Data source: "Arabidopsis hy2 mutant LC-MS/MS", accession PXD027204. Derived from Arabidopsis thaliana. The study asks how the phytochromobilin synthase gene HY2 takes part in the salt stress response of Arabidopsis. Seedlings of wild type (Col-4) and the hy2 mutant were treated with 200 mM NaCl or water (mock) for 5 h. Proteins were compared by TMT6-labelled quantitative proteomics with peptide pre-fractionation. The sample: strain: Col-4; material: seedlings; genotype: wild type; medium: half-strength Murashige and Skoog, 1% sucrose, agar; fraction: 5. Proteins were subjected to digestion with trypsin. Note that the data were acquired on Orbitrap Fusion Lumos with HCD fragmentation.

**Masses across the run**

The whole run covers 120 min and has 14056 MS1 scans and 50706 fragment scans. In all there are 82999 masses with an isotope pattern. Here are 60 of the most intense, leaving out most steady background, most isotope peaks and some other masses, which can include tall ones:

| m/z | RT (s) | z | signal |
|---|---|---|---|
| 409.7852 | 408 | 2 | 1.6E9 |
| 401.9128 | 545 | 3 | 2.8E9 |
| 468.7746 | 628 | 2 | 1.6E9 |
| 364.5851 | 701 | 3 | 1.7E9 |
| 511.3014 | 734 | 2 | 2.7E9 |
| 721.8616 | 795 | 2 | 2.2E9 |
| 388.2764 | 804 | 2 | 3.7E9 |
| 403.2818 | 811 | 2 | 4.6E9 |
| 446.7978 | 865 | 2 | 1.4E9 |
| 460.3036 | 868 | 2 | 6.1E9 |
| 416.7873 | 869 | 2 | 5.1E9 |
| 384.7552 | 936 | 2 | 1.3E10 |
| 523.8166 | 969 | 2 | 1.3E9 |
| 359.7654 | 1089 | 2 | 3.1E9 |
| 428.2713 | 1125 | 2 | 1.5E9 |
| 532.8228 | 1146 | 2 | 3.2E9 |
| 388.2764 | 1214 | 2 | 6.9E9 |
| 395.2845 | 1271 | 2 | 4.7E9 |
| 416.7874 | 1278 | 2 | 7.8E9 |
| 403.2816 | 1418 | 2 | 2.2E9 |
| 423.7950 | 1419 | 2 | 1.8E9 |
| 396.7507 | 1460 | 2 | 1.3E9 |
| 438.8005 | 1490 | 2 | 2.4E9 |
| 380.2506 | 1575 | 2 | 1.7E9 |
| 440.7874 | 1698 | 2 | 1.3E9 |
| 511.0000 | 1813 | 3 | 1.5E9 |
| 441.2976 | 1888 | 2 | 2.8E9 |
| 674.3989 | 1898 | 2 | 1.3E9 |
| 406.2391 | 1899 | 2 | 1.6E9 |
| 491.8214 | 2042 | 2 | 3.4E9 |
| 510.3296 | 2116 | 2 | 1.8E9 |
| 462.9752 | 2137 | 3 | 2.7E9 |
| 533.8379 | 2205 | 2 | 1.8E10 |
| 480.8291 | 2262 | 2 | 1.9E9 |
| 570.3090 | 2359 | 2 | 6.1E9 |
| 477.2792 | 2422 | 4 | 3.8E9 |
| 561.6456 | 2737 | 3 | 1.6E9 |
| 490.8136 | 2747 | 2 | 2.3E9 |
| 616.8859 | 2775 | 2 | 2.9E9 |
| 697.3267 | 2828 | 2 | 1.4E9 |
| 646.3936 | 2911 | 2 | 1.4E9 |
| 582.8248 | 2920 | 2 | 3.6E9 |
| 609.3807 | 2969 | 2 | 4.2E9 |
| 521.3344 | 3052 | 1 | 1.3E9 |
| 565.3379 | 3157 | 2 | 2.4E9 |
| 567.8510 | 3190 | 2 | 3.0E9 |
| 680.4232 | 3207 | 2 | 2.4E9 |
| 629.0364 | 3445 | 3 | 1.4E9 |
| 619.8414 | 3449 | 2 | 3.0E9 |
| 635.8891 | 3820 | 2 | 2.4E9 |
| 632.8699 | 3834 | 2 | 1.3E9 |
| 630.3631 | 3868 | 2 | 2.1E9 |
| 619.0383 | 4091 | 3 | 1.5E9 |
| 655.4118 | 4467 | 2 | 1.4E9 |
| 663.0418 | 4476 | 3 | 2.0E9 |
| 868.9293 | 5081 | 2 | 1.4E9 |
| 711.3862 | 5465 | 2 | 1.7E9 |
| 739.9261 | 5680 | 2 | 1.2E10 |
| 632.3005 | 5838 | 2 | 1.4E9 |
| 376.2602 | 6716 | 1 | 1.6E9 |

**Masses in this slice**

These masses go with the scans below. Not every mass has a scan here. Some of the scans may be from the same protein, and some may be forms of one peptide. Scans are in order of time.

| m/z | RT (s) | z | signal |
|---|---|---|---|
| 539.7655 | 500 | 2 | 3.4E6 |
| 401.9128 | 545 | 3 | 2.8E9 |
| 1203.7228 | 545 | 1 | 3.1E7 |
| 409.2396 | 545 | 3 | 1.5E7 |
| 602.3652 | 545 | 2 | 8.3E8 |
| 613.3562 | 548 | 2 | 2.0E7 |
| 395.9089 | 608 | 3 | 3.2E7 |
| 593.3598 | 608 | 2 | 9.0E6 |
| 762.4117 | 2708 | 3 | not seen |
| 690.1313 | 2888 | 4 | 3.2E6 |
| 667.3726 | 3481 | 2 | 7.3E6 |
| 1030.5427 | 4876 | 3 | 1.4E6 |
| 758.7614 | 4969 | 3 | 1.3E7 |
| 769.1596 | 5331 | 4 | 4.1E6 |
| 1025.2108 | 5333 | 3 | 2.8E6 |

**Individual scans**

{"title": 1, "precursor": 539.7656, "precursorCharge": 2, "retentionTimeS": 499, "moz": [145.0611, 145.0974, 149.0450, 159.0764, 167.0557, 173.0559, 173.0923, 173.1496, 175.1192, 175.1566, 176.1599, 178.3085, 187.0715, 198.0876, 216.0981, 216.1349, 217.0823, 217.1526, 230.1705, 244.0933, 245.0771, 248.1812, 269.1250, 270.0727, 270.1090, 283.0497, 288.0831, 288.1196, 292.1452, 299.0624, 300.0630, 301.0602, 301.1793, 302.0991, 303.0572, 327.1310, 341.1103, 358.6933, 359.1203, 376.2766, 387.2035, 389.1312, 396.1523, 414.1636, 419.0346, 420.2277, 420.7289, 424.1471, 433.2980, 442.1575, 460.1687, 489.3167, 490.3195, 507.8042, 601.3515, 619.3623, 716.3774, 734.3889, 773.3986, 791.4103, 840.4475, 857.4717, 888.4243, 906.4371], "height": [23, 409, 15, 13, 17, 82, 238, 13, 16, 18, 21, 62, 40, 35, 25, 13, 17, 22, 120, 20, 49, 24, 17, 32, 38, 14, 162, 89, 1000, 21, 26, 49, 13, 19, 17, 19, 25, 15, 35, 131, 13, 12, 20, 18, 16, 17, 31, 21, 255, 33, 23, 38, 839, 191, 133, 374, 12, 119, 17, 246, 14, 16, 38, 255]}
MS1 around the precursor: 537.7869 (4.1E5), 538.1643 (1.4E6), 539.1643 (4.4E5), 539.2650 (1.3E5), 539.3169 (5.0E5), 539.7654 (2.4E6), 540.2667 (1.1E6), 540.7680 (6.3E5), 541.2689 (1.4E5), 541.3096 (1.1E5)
First choice: TADGDEGGK[+229.1629]
Estimated probability: 99%
From: Oxygen-evolving enhancer protein 2-1, chloroplastic (PSBP1, Q42029) (or a close relative)
Peak identities:
m/z 145.0611: internal DG-CO
m/z 145.0974: a2
m/z 159.0764: internal AD-CO
m/z 173.0559: internal DG
m/z 173.0923: b2
m/z 187.0715: internal AD
m/z 217.0823: internal DE-CO
m/z 230.1705: whole tag
m/z 244.0933: internal ADG
m/z 245.0771: internal DE
m/z 270.1090: b3-H2O
m/z 288.0831: internal DGD
m/z 288.1196: b3
m/z 301.1793: y4-H2O 2+
m/z 302.0991: internal GDE
m/z 327.1310: b4-H2O
m/z 358.6933: y5-H2O 2+
m/z 359.1203: internal ADGD
m/z 376.2766: y1
m/z 387.2035: y6-H2O 2+
m/z 433.2980: y2
m/z 442.1575: b5-H2O
m/z 460.1687: b5
m/z 490.3195: y3
m/z 601.3515: y4-H2O
m/z 619.3623: y4
m/z 716.3774: y5-H2O
m/z 734.3889: y5
m/z 773.3986: y6-H2O
m/z 791.4103: y6
m/z 888.4243: y7-H2O
m/z 906.4371: y7

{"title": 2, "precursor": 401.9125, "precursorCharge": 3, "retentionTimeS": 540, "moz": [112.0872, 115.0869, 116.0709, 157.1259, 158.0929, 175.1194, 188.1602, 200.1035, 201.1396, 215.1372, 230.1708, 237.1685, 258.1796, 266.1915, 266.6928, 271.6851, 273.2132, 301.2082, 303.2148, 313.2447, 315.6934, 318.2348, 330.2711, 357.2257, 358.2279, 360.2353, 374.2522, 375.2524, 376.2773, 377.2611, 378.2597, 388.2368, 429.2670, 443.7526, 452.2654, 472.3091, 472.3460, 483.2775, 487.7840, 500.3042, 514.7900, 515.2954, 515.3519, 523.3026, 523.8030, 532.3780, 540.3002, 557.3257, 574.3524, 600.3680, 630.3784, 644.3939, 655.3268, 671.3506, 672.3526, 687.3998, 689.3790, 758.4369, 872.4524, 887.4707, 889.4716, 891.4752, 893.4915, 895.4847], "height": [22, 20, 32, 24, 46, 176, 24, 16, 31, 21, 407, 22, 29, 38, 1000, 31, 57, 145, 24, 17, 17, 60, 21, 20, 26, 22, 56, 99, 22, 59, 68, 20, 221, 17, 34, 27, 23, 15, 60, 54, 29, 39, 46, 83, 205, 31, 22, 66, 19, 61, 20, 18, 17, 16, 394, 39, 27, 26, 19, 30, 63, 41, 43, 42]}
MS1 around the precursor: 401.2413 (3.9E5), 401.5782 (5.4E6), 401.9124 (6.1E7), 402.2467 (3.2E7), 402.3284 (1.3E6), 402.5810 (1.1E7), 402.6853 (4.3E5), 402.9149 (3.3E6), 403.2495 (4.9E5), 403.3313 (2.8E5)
First choice: [+229.1629]-AQAGDK[+229.1629]R
Estimated probability: 99%
From: Oxygen-evolving enhancer protein 2-1, chloroplastic (PSBP1, Q42029) (or a close relative)
Peak identities:
m/z 112.0872: Imm-R-NH3
m/z 158.0929: y1-NH3
m/z 175.1194: y1
m/z 200.1035: internal QA
m/z 230.1708: whole tag
m/z 258.1796: y2-NH3 2+
m/z 266.6928: y2 2+
m/z 273.2132: a1
m/z 301.2082: b1
m/z 315.6934: y3-NH3 2+
m/z 388.2368: y5 2+
m/z 429.2670: b2
m/z 443.7526: y6-NH3 2+
m/z 452.2654: y6 2+
m/z 472.3091: a3
m/z 483.2775: b3-NH3
m/z 500.3042: b3
m/z 515.3519: y2-NH3
m/z 532.3780: y2
m/z 540.3002: b4-NH3
m/z 557.3257: b4
m/z 630.3784: y3-NH3
m/z 655.3268: b5-NH3
m/z 672.3526: b5
m/z 687.3998: y4-NH3
m/z 758.4369: y5-NH3

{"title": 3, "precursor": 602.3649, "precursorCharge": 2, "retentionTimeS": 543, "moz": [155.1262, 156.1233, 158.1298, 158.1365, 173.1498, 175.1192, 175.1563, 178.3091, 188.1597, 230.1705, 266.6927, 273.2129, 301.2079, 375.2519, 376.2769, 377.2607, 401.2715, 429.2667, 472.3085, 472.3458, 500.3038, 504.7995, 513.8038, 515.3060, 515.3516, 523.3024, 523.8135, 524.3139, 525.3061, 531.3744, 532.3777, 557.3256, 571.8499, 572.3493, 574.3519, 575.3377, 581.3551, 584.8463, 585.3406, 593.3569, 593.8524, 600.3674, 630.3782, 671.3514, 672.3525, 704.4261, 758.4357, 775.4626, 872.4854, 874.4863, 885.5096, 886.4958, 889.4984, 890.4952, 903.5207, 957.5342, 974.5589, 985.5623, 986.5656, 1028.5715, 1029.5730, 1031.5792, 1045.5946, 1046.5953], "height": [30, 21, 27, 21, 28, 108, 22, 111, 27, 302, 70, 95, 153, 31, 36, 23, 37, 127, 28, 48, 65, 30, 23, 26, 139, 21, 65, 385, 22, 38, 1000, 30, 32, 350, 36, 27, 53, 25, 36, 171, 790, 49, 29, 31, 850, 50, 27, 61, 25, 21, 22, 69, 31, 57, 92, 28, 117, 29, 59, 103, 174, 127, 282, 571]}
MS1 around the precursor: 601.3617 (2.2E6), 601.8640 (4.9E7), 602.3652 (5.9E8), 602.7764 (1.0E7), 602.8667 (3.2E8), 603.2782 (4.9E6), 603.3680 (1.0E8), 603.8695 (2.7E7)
Same neutral mass as scan 2, at another charge and at about the same time. Recurring here: that scan's b1, b2, b3, b4, b5, y1 and y2.
First choice: [+229.1629]-AQAGDK[+229.1629]R
Estimated probability: 99%
From: Oxygen-evolving enhancer protein 2-1, chloroplastic (PSBP1, Q42029) (or a close relative)
Peak identities:
m/z 175.1192: y1
m/z 230.1705: whole tag
m/z 273.2129: a1
m/z 301.2079: b1
m/z 401.2715: a2
m/z 429.2667: b2
m/z 472.3085: a3
m/z 500.3038: b3
m/z 515.3060: b6 2+
m/z 515.3516: y2-NH3
m/z 532.3777: y2
m/z 557.3256: b4
m/z 593.3569: parent-H2O 2+
m/z 593.8524: parent-NH3 2+
m/z 630.3782: y3-NH3
m/z 672.3525: b5
m/z 704.4261: y4
m/z 758.4357: y5-NH3
m/z 775.4626: y5
m/z 885.5096: y6-H2O
m/z 886.4958: y6-NH3
m/z 903.5207: y6

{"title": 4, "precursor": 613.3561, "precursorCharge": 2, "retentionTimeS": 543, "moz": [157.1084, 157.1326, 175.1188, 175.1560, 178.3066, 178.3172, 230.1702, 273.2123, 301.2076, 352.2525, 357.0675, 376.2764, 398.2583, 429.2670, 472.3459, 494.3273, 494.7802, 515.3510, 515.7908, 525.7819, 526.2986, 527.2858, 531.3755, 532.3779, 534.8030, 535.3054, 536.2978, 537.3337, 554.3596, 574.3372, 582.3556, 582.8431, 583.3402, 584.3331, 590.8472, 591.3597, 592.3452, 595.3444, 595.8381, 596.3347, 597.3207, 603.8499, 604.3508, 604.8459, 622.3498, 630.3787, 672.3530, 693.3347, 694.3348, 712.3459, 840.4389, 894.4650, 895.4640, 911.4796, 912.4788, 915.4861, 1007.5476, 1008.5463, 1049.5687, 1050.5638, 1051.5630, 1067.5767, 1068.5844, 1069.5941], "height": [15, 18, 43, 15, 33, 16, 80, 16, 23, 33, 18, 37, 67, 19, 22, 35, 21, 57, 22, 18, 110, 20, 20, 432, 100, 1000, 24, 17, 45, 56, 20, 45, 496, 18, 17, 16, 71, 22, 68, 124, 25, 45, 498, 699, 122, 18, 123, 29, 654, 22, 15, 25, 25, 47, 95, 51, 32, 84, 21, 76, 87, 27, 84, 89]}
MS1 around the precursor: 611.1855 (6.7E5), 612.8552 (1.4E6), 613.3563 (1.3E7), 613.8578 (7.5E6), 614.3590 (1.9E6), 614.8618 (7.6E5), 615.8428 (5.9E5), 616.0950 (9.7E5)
Against scan 2, this peptide measures about 21.98 Da heavier. The peaks in common include that scan's b1, b2, y1 and y2. Moved by the same mass: that scan's b5 to 694.3348.
First choice: [+229.1629]-AQAGDK[+229.1629]R + a sodium ion in place of a proton (+21.982 Da) (site open)
Estimated probability: 90%
From: Oxygen-evolving enhancer protein 2-1, chloroplastic (PSBP1, Q42029) (or a close relative)
Peak identities:
m/z 157.1084: y1-H2O
m/z 175.1188: y1
m/z 230.1702: whole tag
m/z 273.2123: a1
m/z 301.2076: b1
m/z 429.2670: b2
m/z 515.3510: y2-NH3
m/z 526.2986: b6 2+
m/z 532.3779: y2
m/z 604.3508: parent-H2O 2+
m/z 604.8459: parent-NH3 2+
m/z 694.3348: b5

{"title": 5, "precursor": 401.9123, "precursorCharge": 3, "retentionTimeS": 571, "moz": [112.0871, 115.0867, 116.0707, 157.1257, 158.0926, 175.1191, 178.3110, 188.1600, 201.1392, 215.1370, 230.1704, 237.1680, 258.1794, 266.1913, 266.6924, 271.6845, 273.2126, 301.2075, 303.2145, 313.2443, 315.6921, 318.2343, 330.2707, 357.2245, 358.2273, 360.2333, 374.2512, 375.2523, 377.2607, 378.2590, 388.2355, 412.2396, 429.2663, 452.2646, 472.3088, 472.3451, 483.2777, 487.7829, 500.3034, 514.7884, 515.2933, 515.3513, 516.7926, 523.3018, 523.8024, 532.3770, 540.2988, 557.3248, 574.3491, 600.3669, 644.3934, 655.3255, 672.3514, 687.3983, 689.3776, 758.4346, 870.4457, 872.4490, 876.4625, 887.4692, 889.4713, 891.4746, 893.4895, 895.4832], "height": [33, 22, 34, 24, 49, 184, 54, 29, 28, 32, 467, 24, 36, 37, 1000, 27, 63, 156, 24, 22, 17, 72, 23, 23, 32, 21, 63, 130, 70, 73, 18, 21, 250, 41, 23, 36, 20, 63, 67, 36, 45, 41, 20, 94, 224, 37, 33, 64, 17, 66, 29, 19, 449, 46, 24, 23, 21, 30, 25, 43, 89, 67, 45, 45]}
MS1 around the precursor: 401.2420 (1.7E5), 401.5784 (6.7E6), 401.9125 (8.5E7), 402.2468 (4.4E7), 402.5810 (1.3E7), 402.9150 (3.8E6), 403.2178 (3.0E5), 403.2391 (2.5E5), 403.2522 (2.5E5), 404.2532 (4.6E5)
The same neutral mass as scan 3, at another charge and at about the same time. Recurring here: scan 3's b1, b2, b3, b4, b5, y1 and y2.
First choice: [+229.1629]-AQAGDK[+229.1629]R
Estimated probability: 99%
From: Oxygen-evolving enhancer protein 2-1, chloroplastic (PSBP1, Q42029) (or a close relative)
Peak identities:
m/z 112.0871: Imm-R-NH3
m/z 158.0926: y1-NH3
m/z 175.1191: y1
m/z 230.1704: whole tag
m/z 258.1794: y2-NH3 2+
m/z 266.6924: y2 2+
m/z 273.2126: a1
m/z 301.2075: b1
m/z 315.6921: y3-NH3 2+
m/z 388.2355: y5 2+
m/z 412.2396: b2-NH3
m/z 429.2663: b2
m/z 452.2646: y6 2+
m/z 472.3088: a3
m/z 483.2777: b3-NH3
m/z 500.3034: b3
m/z 515.3513: y2-NH3
m/z 532.3770: y2
m/z 540.2988: b4-NH3
m/z 557.3248: b4
m/z 655.3255: b5-NH3
m/z 672.3514: b5
m/z 687.3983: y4-NH3
m/z 758.4346: y5-NH3

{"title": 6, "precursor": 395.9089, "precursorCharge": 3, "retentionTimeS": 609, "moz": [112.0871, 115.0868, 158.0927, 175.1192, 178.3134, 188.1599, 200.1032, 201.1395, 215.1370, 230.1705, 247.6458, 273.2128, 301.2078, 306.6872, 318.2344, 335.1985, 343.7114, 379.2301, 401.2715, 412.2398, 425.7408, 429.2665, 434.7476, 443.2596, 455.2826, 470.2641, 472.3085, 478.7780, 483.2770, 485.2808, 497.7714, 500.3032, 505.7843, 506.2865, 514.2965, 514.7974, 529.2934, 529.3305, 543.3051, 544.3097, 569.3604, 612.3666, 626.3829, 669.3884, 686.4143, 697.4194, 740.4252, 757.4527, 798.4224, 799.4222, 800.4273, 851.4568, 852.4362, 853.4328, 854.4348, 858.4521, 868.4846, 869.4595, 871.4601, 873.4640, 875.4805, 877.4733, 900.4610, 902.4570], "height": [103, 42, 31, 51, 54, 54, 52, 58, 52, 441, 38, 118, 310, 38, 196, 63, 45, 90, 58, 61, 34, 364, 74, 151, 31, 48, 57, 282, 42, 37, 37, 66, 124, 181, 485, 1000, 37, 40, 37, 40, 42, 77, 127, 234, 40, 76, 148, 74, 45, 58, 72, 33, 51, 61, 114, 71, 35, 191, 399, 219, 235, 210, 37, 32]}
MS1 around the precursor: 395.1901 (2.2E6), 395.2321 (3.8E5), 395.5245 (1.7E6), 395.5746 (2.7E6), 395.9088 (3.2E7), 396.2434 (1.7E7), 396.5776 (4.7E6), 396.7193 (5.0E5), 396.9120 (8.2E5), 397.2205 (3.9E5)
Compared with scan 5, this peptide measures about 18.01 Da lighter. The peaks in common include that scan's b1, b2, b3 and y1. Shifted by that mass, divided by the ion's charge: that scan's y5 2+ to 379.2301, y6 2+ to 443.2596.
First choice: [+229.1629]-AQAGD[-18.0106]K[+229.1629]R
Estimated probability: 90%
From: Oxygen-evolving enhancer protein 2-1, chloroplastic (PSBP1, Q42029) (or a close relative)
Peak identities:
m/z 112.0871: Imm-R-NH3
m/z 158.0927: y1-NH3
m/z 175.1192: y1
m/z 230.1705: whole tag
m/z 273.2128: a1
m/z 301.2078: b1
m/z 306.6872: y3-NH3 2+
m/z 335.1985: y4-NH3 2+
m/z 343.7114: y4 2+
m/z 379.2301: y5 2+
m/z 401.2715: a2
m/z 412.2398: b2-NH3
m/z 429.2665: b2
m/z 434.7476: y6-NH3 2+
m/z 443.2596: y6 2+
m/z 472.3085: a3
m/z 483.2770: b3-NH3
m/z 500.3032: b3
m/z 612.3666: y3-NH3
m/z 669.3884: y4-NH3
m/z 686.4143: y4
m/z 740.4252: y5-NH3
m/z 757.4527: y5
m/z 868.4846: y6-NH3

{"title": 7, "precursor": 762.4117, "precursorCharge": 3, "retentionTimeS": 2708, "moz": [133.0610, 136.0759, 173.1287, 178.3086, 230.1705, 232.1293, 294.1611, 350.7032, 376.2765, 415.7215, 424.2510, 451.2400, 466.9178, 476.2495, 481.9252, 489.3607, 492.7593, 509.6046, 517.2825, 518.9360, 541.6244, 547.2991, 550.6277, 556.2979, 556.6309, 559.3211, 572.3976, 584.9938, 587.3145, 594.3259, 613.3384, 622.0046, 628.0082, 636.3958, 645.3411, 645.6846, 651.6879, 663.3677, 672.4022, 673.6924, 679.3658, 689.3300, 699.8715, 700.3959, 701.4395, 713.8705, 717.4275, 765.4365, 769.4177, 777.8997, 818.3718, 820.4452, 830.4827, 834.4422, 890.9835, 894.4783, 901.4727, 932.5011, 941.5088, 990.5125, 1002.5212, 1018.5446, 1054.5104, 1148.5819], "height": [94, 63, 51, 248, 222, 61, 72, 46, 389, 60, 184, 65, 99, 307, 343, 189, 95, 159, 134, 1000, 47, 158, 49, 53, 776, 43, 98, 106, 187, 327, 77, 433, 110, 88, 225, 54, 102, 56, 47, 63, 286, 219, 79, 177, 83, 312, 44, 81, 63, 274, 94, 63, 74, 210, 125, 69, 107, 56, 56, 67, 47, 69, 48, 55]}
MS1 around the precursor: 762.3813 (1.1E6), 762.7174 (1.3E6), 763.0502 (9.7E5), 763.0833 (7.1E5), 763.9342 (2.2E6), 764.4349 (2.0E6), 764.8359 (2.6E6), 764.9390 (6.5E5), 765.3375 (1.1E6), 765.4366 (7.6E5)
First choice: [+229.1629]-TADGDEGGK[+229.1629]HQLITATVN
Estimated probability: 99%
From: Oxygen-evolving enhancer protein 2-1, chloroplastic (PSBP1, Q42029) (or a close relative)
Peak identities:
m/z 133.0610: y1
m/z 230.1705: whole tag
m/z 232.1293: y2
m/z 517.2825: b3
m/z 556.2979: b4-H2O
m/z 645.3411: b9 2+
m/z 689.3300: b5
m/z 713.8705: b10 2+
m/z 777.8997: b11 2+
m/z 818.3718: b6
m/z 834.4422: b12 2+
m/z 890.9835: b13 2+
m/z 932.5011: b14-H2O 2+
m/z 941.5088: b14 2+
m/z 1018.5446: b16-H2O 2+

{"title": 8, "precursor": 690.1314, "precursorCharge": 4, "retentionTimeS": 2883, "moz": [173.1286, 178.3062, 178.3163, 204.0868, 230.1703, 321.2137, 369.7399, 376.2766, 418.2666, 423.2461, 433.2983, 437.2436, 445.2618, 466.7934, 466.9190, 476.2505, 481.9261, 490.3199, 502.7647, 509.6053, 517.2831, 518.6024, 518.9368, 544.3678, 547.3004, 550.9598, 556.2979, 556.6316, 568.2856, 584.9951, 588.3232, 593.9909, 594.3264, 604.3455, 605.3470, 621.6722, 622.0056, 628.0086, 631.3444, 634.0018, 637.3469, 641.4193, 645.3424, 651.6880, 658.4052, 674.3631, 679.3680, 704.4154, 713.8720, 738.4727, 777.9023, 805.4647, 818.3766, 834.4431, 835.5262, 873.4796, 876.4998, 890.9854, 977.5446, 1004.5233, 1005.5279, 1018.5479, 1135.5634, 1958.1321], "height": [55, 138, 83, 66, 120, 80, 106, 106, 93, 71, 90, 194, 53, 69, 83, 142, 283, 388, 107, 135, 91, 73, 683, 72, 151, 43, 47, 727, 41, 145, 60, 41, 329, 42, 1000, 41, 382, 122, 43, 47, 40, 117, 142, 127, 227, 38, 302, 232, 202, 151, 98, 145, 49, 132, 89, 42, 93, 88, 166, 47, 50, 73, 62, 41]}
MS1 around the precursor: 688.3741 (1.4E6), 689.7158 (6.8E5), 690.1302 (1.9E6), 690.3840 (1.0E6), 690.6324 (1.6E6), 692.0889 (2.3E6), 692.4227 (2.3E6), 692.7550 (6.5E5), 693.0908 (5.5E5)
Compared with scan 7, this peptide measures about 472.28 Da heavier. Recurring here: scan 7's b3, b6, b9 2+, b10 2+, b11 2+, b12 2+ and b13 2+. Moved by the same mass: scan 7's y1 to 605.3470 (y4 here), y2 to 704.4154 (y5 here).
First choice: [+229.1629]-TADGDEGGK[+229.1629]HQLITATVN[+0.9840]GGK[+229.1629]
Estimated probability: 99%
From: Oxygen-evolving enhancer protein 2-1, chloroplastic (PSBP1, Q42029) (or a close relative)
Peak identities:
m/z 230.1703: whole tag
m/z 376.2766: y1
m/z 433.2983: y2
m/z 476.2505: b10 3+
m/z 490.3199: y3
m/z 517.2831: b3
m/z 518.9368: b11 3+
m/z 556.2979: b4-H2O
m/z 556.6316: b12 3+
m/z 588.3232: y4-NH3
m/z 594.3264: b13 3+
m/z 605.3470: y4
m/z 628.0086: b14 3+
m/z 645.3424: b9 2+
m/z 651.6880: b15 3+
m/z 704.4154: y5
m/z 713.8720: b10 2+
m/z 777.9023: b11 2+
m/z 805.4647: y6
m/z 818.3766: b6
m/z 834.4431: b12 2+
m/z 876.4998: y7
m/z 890.9854: b13 2+
m/z 977.5446: y8
m/z 1018.5479: b16-H2O 2+

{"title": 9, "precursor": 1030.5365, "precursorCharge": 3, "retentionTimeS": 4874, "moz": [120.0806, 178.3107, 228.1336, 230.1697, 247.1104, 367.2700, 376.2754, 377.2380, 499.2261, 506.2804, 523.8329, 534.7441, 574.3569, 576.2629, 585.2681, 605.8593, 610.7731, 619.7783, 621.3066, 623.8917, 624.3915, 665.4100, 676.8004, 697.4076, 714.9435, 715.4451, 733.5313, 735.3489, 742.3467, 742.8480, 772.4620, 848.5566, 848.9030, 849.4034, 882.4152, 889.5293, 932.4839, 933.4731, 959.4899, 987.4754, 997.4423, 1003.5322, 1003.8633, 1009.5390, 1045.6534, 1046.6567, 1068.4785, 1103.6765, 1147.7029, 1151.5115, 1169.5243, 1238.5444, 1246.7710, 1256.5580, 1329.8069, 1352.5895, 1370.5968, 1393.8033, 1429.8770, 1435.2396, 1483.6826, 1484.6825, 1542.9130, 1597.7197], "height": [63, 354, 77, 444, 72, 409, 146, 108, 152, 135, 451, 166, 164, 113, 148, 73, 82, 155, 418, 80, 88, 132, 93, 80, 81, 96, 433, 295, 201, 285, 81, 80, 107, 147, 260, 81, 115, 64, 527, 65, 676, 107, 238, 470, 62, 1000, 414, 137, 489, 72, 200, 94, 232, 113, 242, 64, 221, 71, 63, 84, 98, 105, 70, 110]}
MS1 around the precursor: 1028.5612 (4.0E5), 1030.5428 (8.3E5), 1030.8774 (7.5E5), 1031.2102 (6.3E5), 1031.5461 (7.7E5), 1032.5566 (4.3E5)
First choice: [+229.1629]-FEDNFDATSNLNVM[+15.9949]VTPTDK[+229.1629]K[+229.1629]
Estimated probability: 90%
From: Oxygen-evolving enhancer protein 2-1, chloroplastic (PSBP1, Q42029)
Peak identities:
m/z 120.0806: Imm-F
m/z 228.1336: internal NL
m/z 230.1697: whole tag
m/z 247.1104: internal VM[+15.9949]
m/z 367.2700: y2 2+
m/z 376.2754: y1
m/z 377.2380: b1
m/z 506.2804: b2
m/z 523.8329: y5 2+
m/z 574.3569: y6 2+
m/z 621.3066: b3
m/z 623.8917: y7 2+
m/z 624.3915: y7 2+ 13C
m/z 665.4100: y8-CH4SO 2+
m/z 697.4076: y8 2+
m/z 733.5313: y2
m/z 735.3489: b4
m/z 848.5566: y3
m/z 882.4152: b5
m/z 997.4423: b6
m/z 1046.6567: y5
m/z 1068.4785: b7
m/z 1147.7029: y6
m/z 1151.5115: b8-H2O
m/z 1169.5243: b8
m/z 1238.5444: b9-H2O
m/z 1246.7710: y7
m/z 1256.5580: b9
m/z 1329.8069: y8-CH4SO
m/z 1352.5895: b10-H2O
m/z 1370.5968: b10
m/z 1393.8033: y8
m/z 1483.6826: b11
m/z 1484.6825: b11 13C
m/z 1542.9130: y10-CH4SO
m/z 1597.7197: b12

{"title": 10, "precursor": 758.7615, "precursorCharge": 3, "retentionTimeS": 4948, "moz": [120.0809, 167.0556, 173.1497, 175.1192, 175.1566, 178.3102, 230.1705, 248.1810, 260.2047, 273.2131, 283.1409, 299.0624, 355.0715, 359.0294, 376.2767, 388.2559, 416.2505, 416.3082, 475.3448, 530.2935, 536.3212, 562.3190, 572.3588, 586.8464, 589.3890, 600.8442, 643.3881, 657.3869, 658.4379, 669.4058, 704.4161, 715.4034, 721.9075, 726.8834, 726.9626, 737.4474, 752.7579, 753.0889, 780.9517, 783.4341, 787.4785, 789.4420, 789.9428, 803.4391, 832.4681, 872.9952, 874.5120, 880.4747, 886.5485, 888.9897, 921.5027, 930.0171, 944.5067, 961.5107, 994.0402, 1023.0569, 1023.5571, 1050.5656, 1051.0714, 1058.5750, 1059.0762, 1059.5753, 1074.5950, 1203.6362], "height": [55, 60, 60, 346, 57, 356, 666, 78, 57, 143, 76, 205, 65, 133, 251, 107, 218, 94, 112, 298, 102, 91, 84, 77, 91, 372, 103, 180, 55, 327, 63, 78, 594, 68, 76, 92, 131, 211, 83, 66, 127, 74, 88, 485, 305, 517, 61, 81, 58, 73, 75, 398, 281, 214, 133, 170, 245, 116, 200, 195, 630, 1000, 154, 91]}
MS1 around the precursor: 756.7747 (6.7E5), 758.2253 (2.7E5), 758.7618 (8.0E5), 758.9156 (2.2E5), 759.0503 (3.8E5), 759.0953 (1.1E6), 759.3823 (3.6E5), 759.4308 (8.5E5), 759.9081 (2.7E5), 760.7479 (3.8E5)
First choice: [+229.1629]-WNPSK[+229.1629]EIEYPGQVLR
Estimated probability: 99%
From: Oxygen-evolving enhancer protein 2-1, chloroplastic (PSBP1, Q42029)
Peak identities:
m/z 175.1192: y1
m/z 230.1705: whole tag
m/z 283.1409: internal PGQ
m/z 388.2559: a1
m/z 416.2505: b1
m/z 530.2935: b2
m/z 536.3212: b5 2+
m/z 600.8442: b6 2+
m/z 657.3869: b7 2+
m/z 669.4058: y6
m/z 721.9075: b8 2+
m/z 752.7579: parent-H2O 3+
m/z 753.0889: parent-NH3 3+
m/z 780.9517: y11 2+
m/z 803.4391: b9 2+
m/z 832.4681: y7
m/z 872.9952: y13 2+
m/z 880.4747: b11 2+
m/z 921.5027: y14-NH3 2+
m/z 930.0171: y14 2+
m/z 944.5067: b12 2+
m/z 961.5107: y8
m/z 994.0402: b13 2+
m/z 1074.5950: y9
m/z 1203.6362: y10

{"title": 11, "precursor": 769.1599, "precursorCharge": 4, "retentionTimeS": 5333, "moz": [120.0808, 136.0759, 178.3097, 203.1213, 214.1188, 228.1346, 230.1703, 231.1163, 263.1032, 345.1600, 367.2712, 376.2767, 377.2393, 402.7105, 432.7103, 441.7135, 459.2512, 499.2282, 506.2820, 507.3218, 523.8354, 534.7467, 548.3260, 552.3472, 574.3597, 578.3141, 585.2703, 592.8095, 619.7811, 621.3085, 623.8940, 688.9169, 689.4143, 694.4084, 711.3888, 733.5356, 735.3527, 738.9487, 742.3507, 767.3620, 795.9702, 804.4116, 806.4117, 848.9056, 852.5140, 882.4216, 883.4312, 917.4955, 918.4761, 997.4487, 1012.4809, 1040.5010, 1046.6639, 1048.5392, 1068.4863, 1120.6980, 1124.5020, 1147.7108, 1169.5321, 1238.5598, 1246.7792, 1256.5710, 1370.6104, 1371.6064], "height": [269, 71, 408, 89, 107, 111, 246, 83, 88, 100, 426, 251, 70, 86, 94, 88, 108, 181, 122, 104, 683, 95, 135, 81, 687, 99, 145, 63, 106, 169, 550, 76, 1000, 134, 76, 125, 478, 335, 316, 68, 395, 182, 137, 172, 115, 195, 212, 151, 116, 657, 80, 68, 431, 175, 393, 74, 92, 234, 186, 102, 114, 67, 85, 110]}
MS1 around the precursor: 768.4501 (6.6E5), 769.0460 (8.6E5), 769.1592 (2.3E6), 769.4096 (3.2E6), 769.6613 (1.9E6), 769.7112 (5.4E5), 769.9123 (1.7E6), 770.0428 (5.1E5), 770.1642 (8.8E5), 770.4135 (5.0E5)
Against scan 9, the neutral mass is about 15.98 Da lighter. Shared peaks include that scan's y2, y2 2+, y5, y5 2+, y6, y6 2+, y7 and y7 2+. Shifted by that mass, divided by the ion's charge: scan 9's y8 2+ to 689.4143.
First choice: [+229.1629]-FEDNFDATSNLNVMVTPTDK[+229.1629]K[+229.1629]
Estimated probability: 99%
From: Oxygen-evolving enhancer protein 2-1, chloroplastic (PSBP1, Q42029)
Peak identities:
m/z 120.0808: Imm-F
m/z 203.1213: internal VM-CO
m/z 214.1188: internal NV
m/z 228.1346: internal NL
m/z 230.1703: whole tag
m/z 231.1163: internal VM
m/z 263.1032: internal FD
m/z 345.1600: internal NVM
m/z 367.2712: y2 2+
m/z 376.2767: y1
m/z 377.2393: b1
m/z 506.2820: b2
m/z 523.8354: y5 2+
m/z 574.3597: y6 2+
m/z 621.3085: b3
m/z 623.8940: y7 2+
m/z 689.4143: y8 2+
m/z 733.5356: y2
m/z 735.3527: b4
m/z 738.9487: y9 2+
m/z 795.9702: y10 2+
m/z 852.5140: y11 2+
m/z 882.4216: b5
m/z 883.4312: b5 13C
m/z 997.4487: b6
m/z 1046.6639: y5
m/z 1068.4863: b7
m/z 1147.7108: y6
m/z 1169.5321: b8
m/z 1238.5598: b9-H2O
m/z 1246.7792: y7
m/z 1256.5710: b9
m/z 1370.6104: b10
m/z 1371.6064: b10 13C

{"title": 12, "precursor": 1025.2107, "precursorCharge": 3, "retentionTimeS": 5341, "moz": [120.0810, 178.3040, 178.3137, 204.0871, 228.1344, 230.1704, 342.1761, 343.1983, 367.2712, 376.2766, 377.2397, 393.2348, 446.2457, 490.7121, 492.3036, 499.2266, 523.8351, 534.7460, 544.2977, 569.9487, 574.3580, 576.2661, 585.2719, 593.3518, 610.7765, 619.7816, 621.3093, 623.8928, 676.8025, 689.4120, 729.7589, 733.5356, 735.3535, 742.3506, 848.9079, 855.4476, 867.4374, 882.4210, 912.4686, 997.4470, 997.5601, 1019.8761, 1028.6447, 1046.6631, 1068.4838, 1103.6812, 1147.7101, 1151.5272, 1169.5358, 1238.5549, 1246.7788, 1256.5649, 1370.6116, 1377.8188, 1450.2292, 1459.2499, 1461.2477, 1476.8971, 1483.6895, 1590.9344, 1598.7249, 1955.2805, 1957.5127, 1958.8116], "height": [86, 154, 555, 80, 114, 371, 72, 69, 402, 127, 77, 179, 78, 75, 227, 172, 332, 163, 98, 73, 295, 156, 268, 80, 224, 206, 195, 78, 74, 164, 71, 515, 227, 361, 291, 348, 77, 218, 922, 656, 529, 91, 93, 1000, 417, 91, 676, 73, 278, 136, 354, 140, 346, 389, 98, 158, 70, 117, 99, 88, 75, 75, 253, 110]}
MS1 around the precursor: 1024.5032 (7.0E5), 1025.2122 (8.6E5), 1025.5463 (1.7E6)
The same neutral mass as scan 11, at another charge and at about the same time. Shared peaks include scan 11's y2 2+, y5, y5 2+, y6, y6 2+, y7, y7 2+ and y8 2+.
First choice: [+229.1629]-FEDNFDATSNLNVMVTPTDK[+229.1629]K[+229.1629]
Estimated probability: 99%
From: Oxygen-evolving enhancer protein 2-1, chloroplastic (PSBP1, Q42029)
Peak identities:
m/z 120.0810: Imm-F
m/z 228.1344: internal NL
m/z 230.1704: whole tag
m/z 342.1761: internal NLN
m/z 367.2712: y2 2+
m/z 376.2766: y1
m/z 377.2397: b1
m/z 523.8351: y5 2+
m/z 574.3580: y6 2+
m/z 621.3093: b3
m/z 623.8928: y7 2+
m/z 689.4120: y8 2+
m/z 733.5356: y2
m/z 735.3535: b4
m/z 882.4210: b5
m/z 997.4470: b6
m/z 1028.6447: y5-H2O
m/z 1046.6631: y5
m/z 1068.4838: b7
m/z 1147.7101: y6
m/z 1151.5272: b8-H2O
m/z 1169.5358: b8
m/z 1238.5549: b9-H2O
m/z 1246.7788: y7
m/z 1256.5649: b9
m/z 1370.6116: b10
m/z 1377.8188: y8
m/z 1476.8971: y9
m/z 1483.6895: b11
m/z 1590.9344: y10

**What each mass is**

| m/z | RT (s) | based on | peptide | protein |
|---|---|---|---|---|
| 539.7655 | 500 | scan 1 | TADGDEGGK[+229.1629] | PSBP1 (or a close relative) |
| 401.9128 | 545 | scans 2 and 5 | [+229.1629]-AQAGDK[+229.1629]R | PSBP1 (or a close relative) |
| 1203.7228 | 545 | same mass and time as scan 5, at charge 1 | [+229.1629]-AQAGDK[+229.1629]R | PSBP1 (or a close relative) |
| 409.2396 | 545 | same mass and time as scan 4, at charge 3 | [+229.1629]-AQAGDK[+229.1629]R and a sodium ion in place of a proton (+21.982 Da), position not fixed by the fragments | PSBP1 (or a close relative) |
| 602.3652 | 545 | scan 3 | [+229.1629]-AQAGDK[+229.1629]R | PSBP1 (or a close relative) |
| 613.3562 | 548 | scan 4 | [+229.1629]-AQAGDK[+229.1629]R, carrying a sodium ion in place of a proton (+21.982 Da) at an undetermined site | PSBP1 (or a close relative) |
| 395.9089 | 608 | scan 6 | [+229.1629]-AQAGD[-18.0106]K[+229.1629]R | PSBP1 (or a close relative) |
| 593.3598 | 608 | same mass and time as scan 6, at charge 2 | [+229.1629]-AQAGD[-18.0106]K[+229.1629]R | PSBP1 (or a close relative) |
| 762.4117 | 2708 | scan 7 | [+229.1629]-TADGDEGGK[+229.1629]HQLITATVN | PSBP1 (or a close relative) |
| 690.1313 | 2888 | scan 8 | [+229.1629]-TADGDEGGK[+229.1629]HQLITATVN[+0.9840]GGK[+229.1629] | PSBP1 (or a close relative) |
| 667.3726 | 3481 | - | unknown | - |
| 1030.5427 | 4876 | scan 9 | [+229.1629]-FEDNFDATSNLNVM[+15.9949]VTPTDK[+229.1629]K[+229.1629] | PSBP1 |
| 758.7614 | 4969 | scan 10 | [+229.1629]-WNPSK[+229.1629]EIEYPGQVLR | PSBP1 |
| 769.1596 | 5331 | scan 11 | [+229.1629]-FEDNFDATSNLNVMVTPTDK[+229.1629]K[+229.1629] | PSBP1 |
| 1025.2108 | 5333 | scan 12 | [+229.1629]-FEDNFDATSNLNVMVTPTDK[+229.1629]K[+229.1629] | PSBP1 |

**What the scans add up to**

- Scans 1, 2, 3, 4, 5, 6, 7, 8, 9, 10, 11 and 12: 6 peptides of Oxygen-evolving enhancer protein 2-1, chloroplastic (PSBP1, Q42029). These scans cover residues 111-146, 212-232 and 238-244 of its 263 residues. 4 of the peptides could also come from a close relative.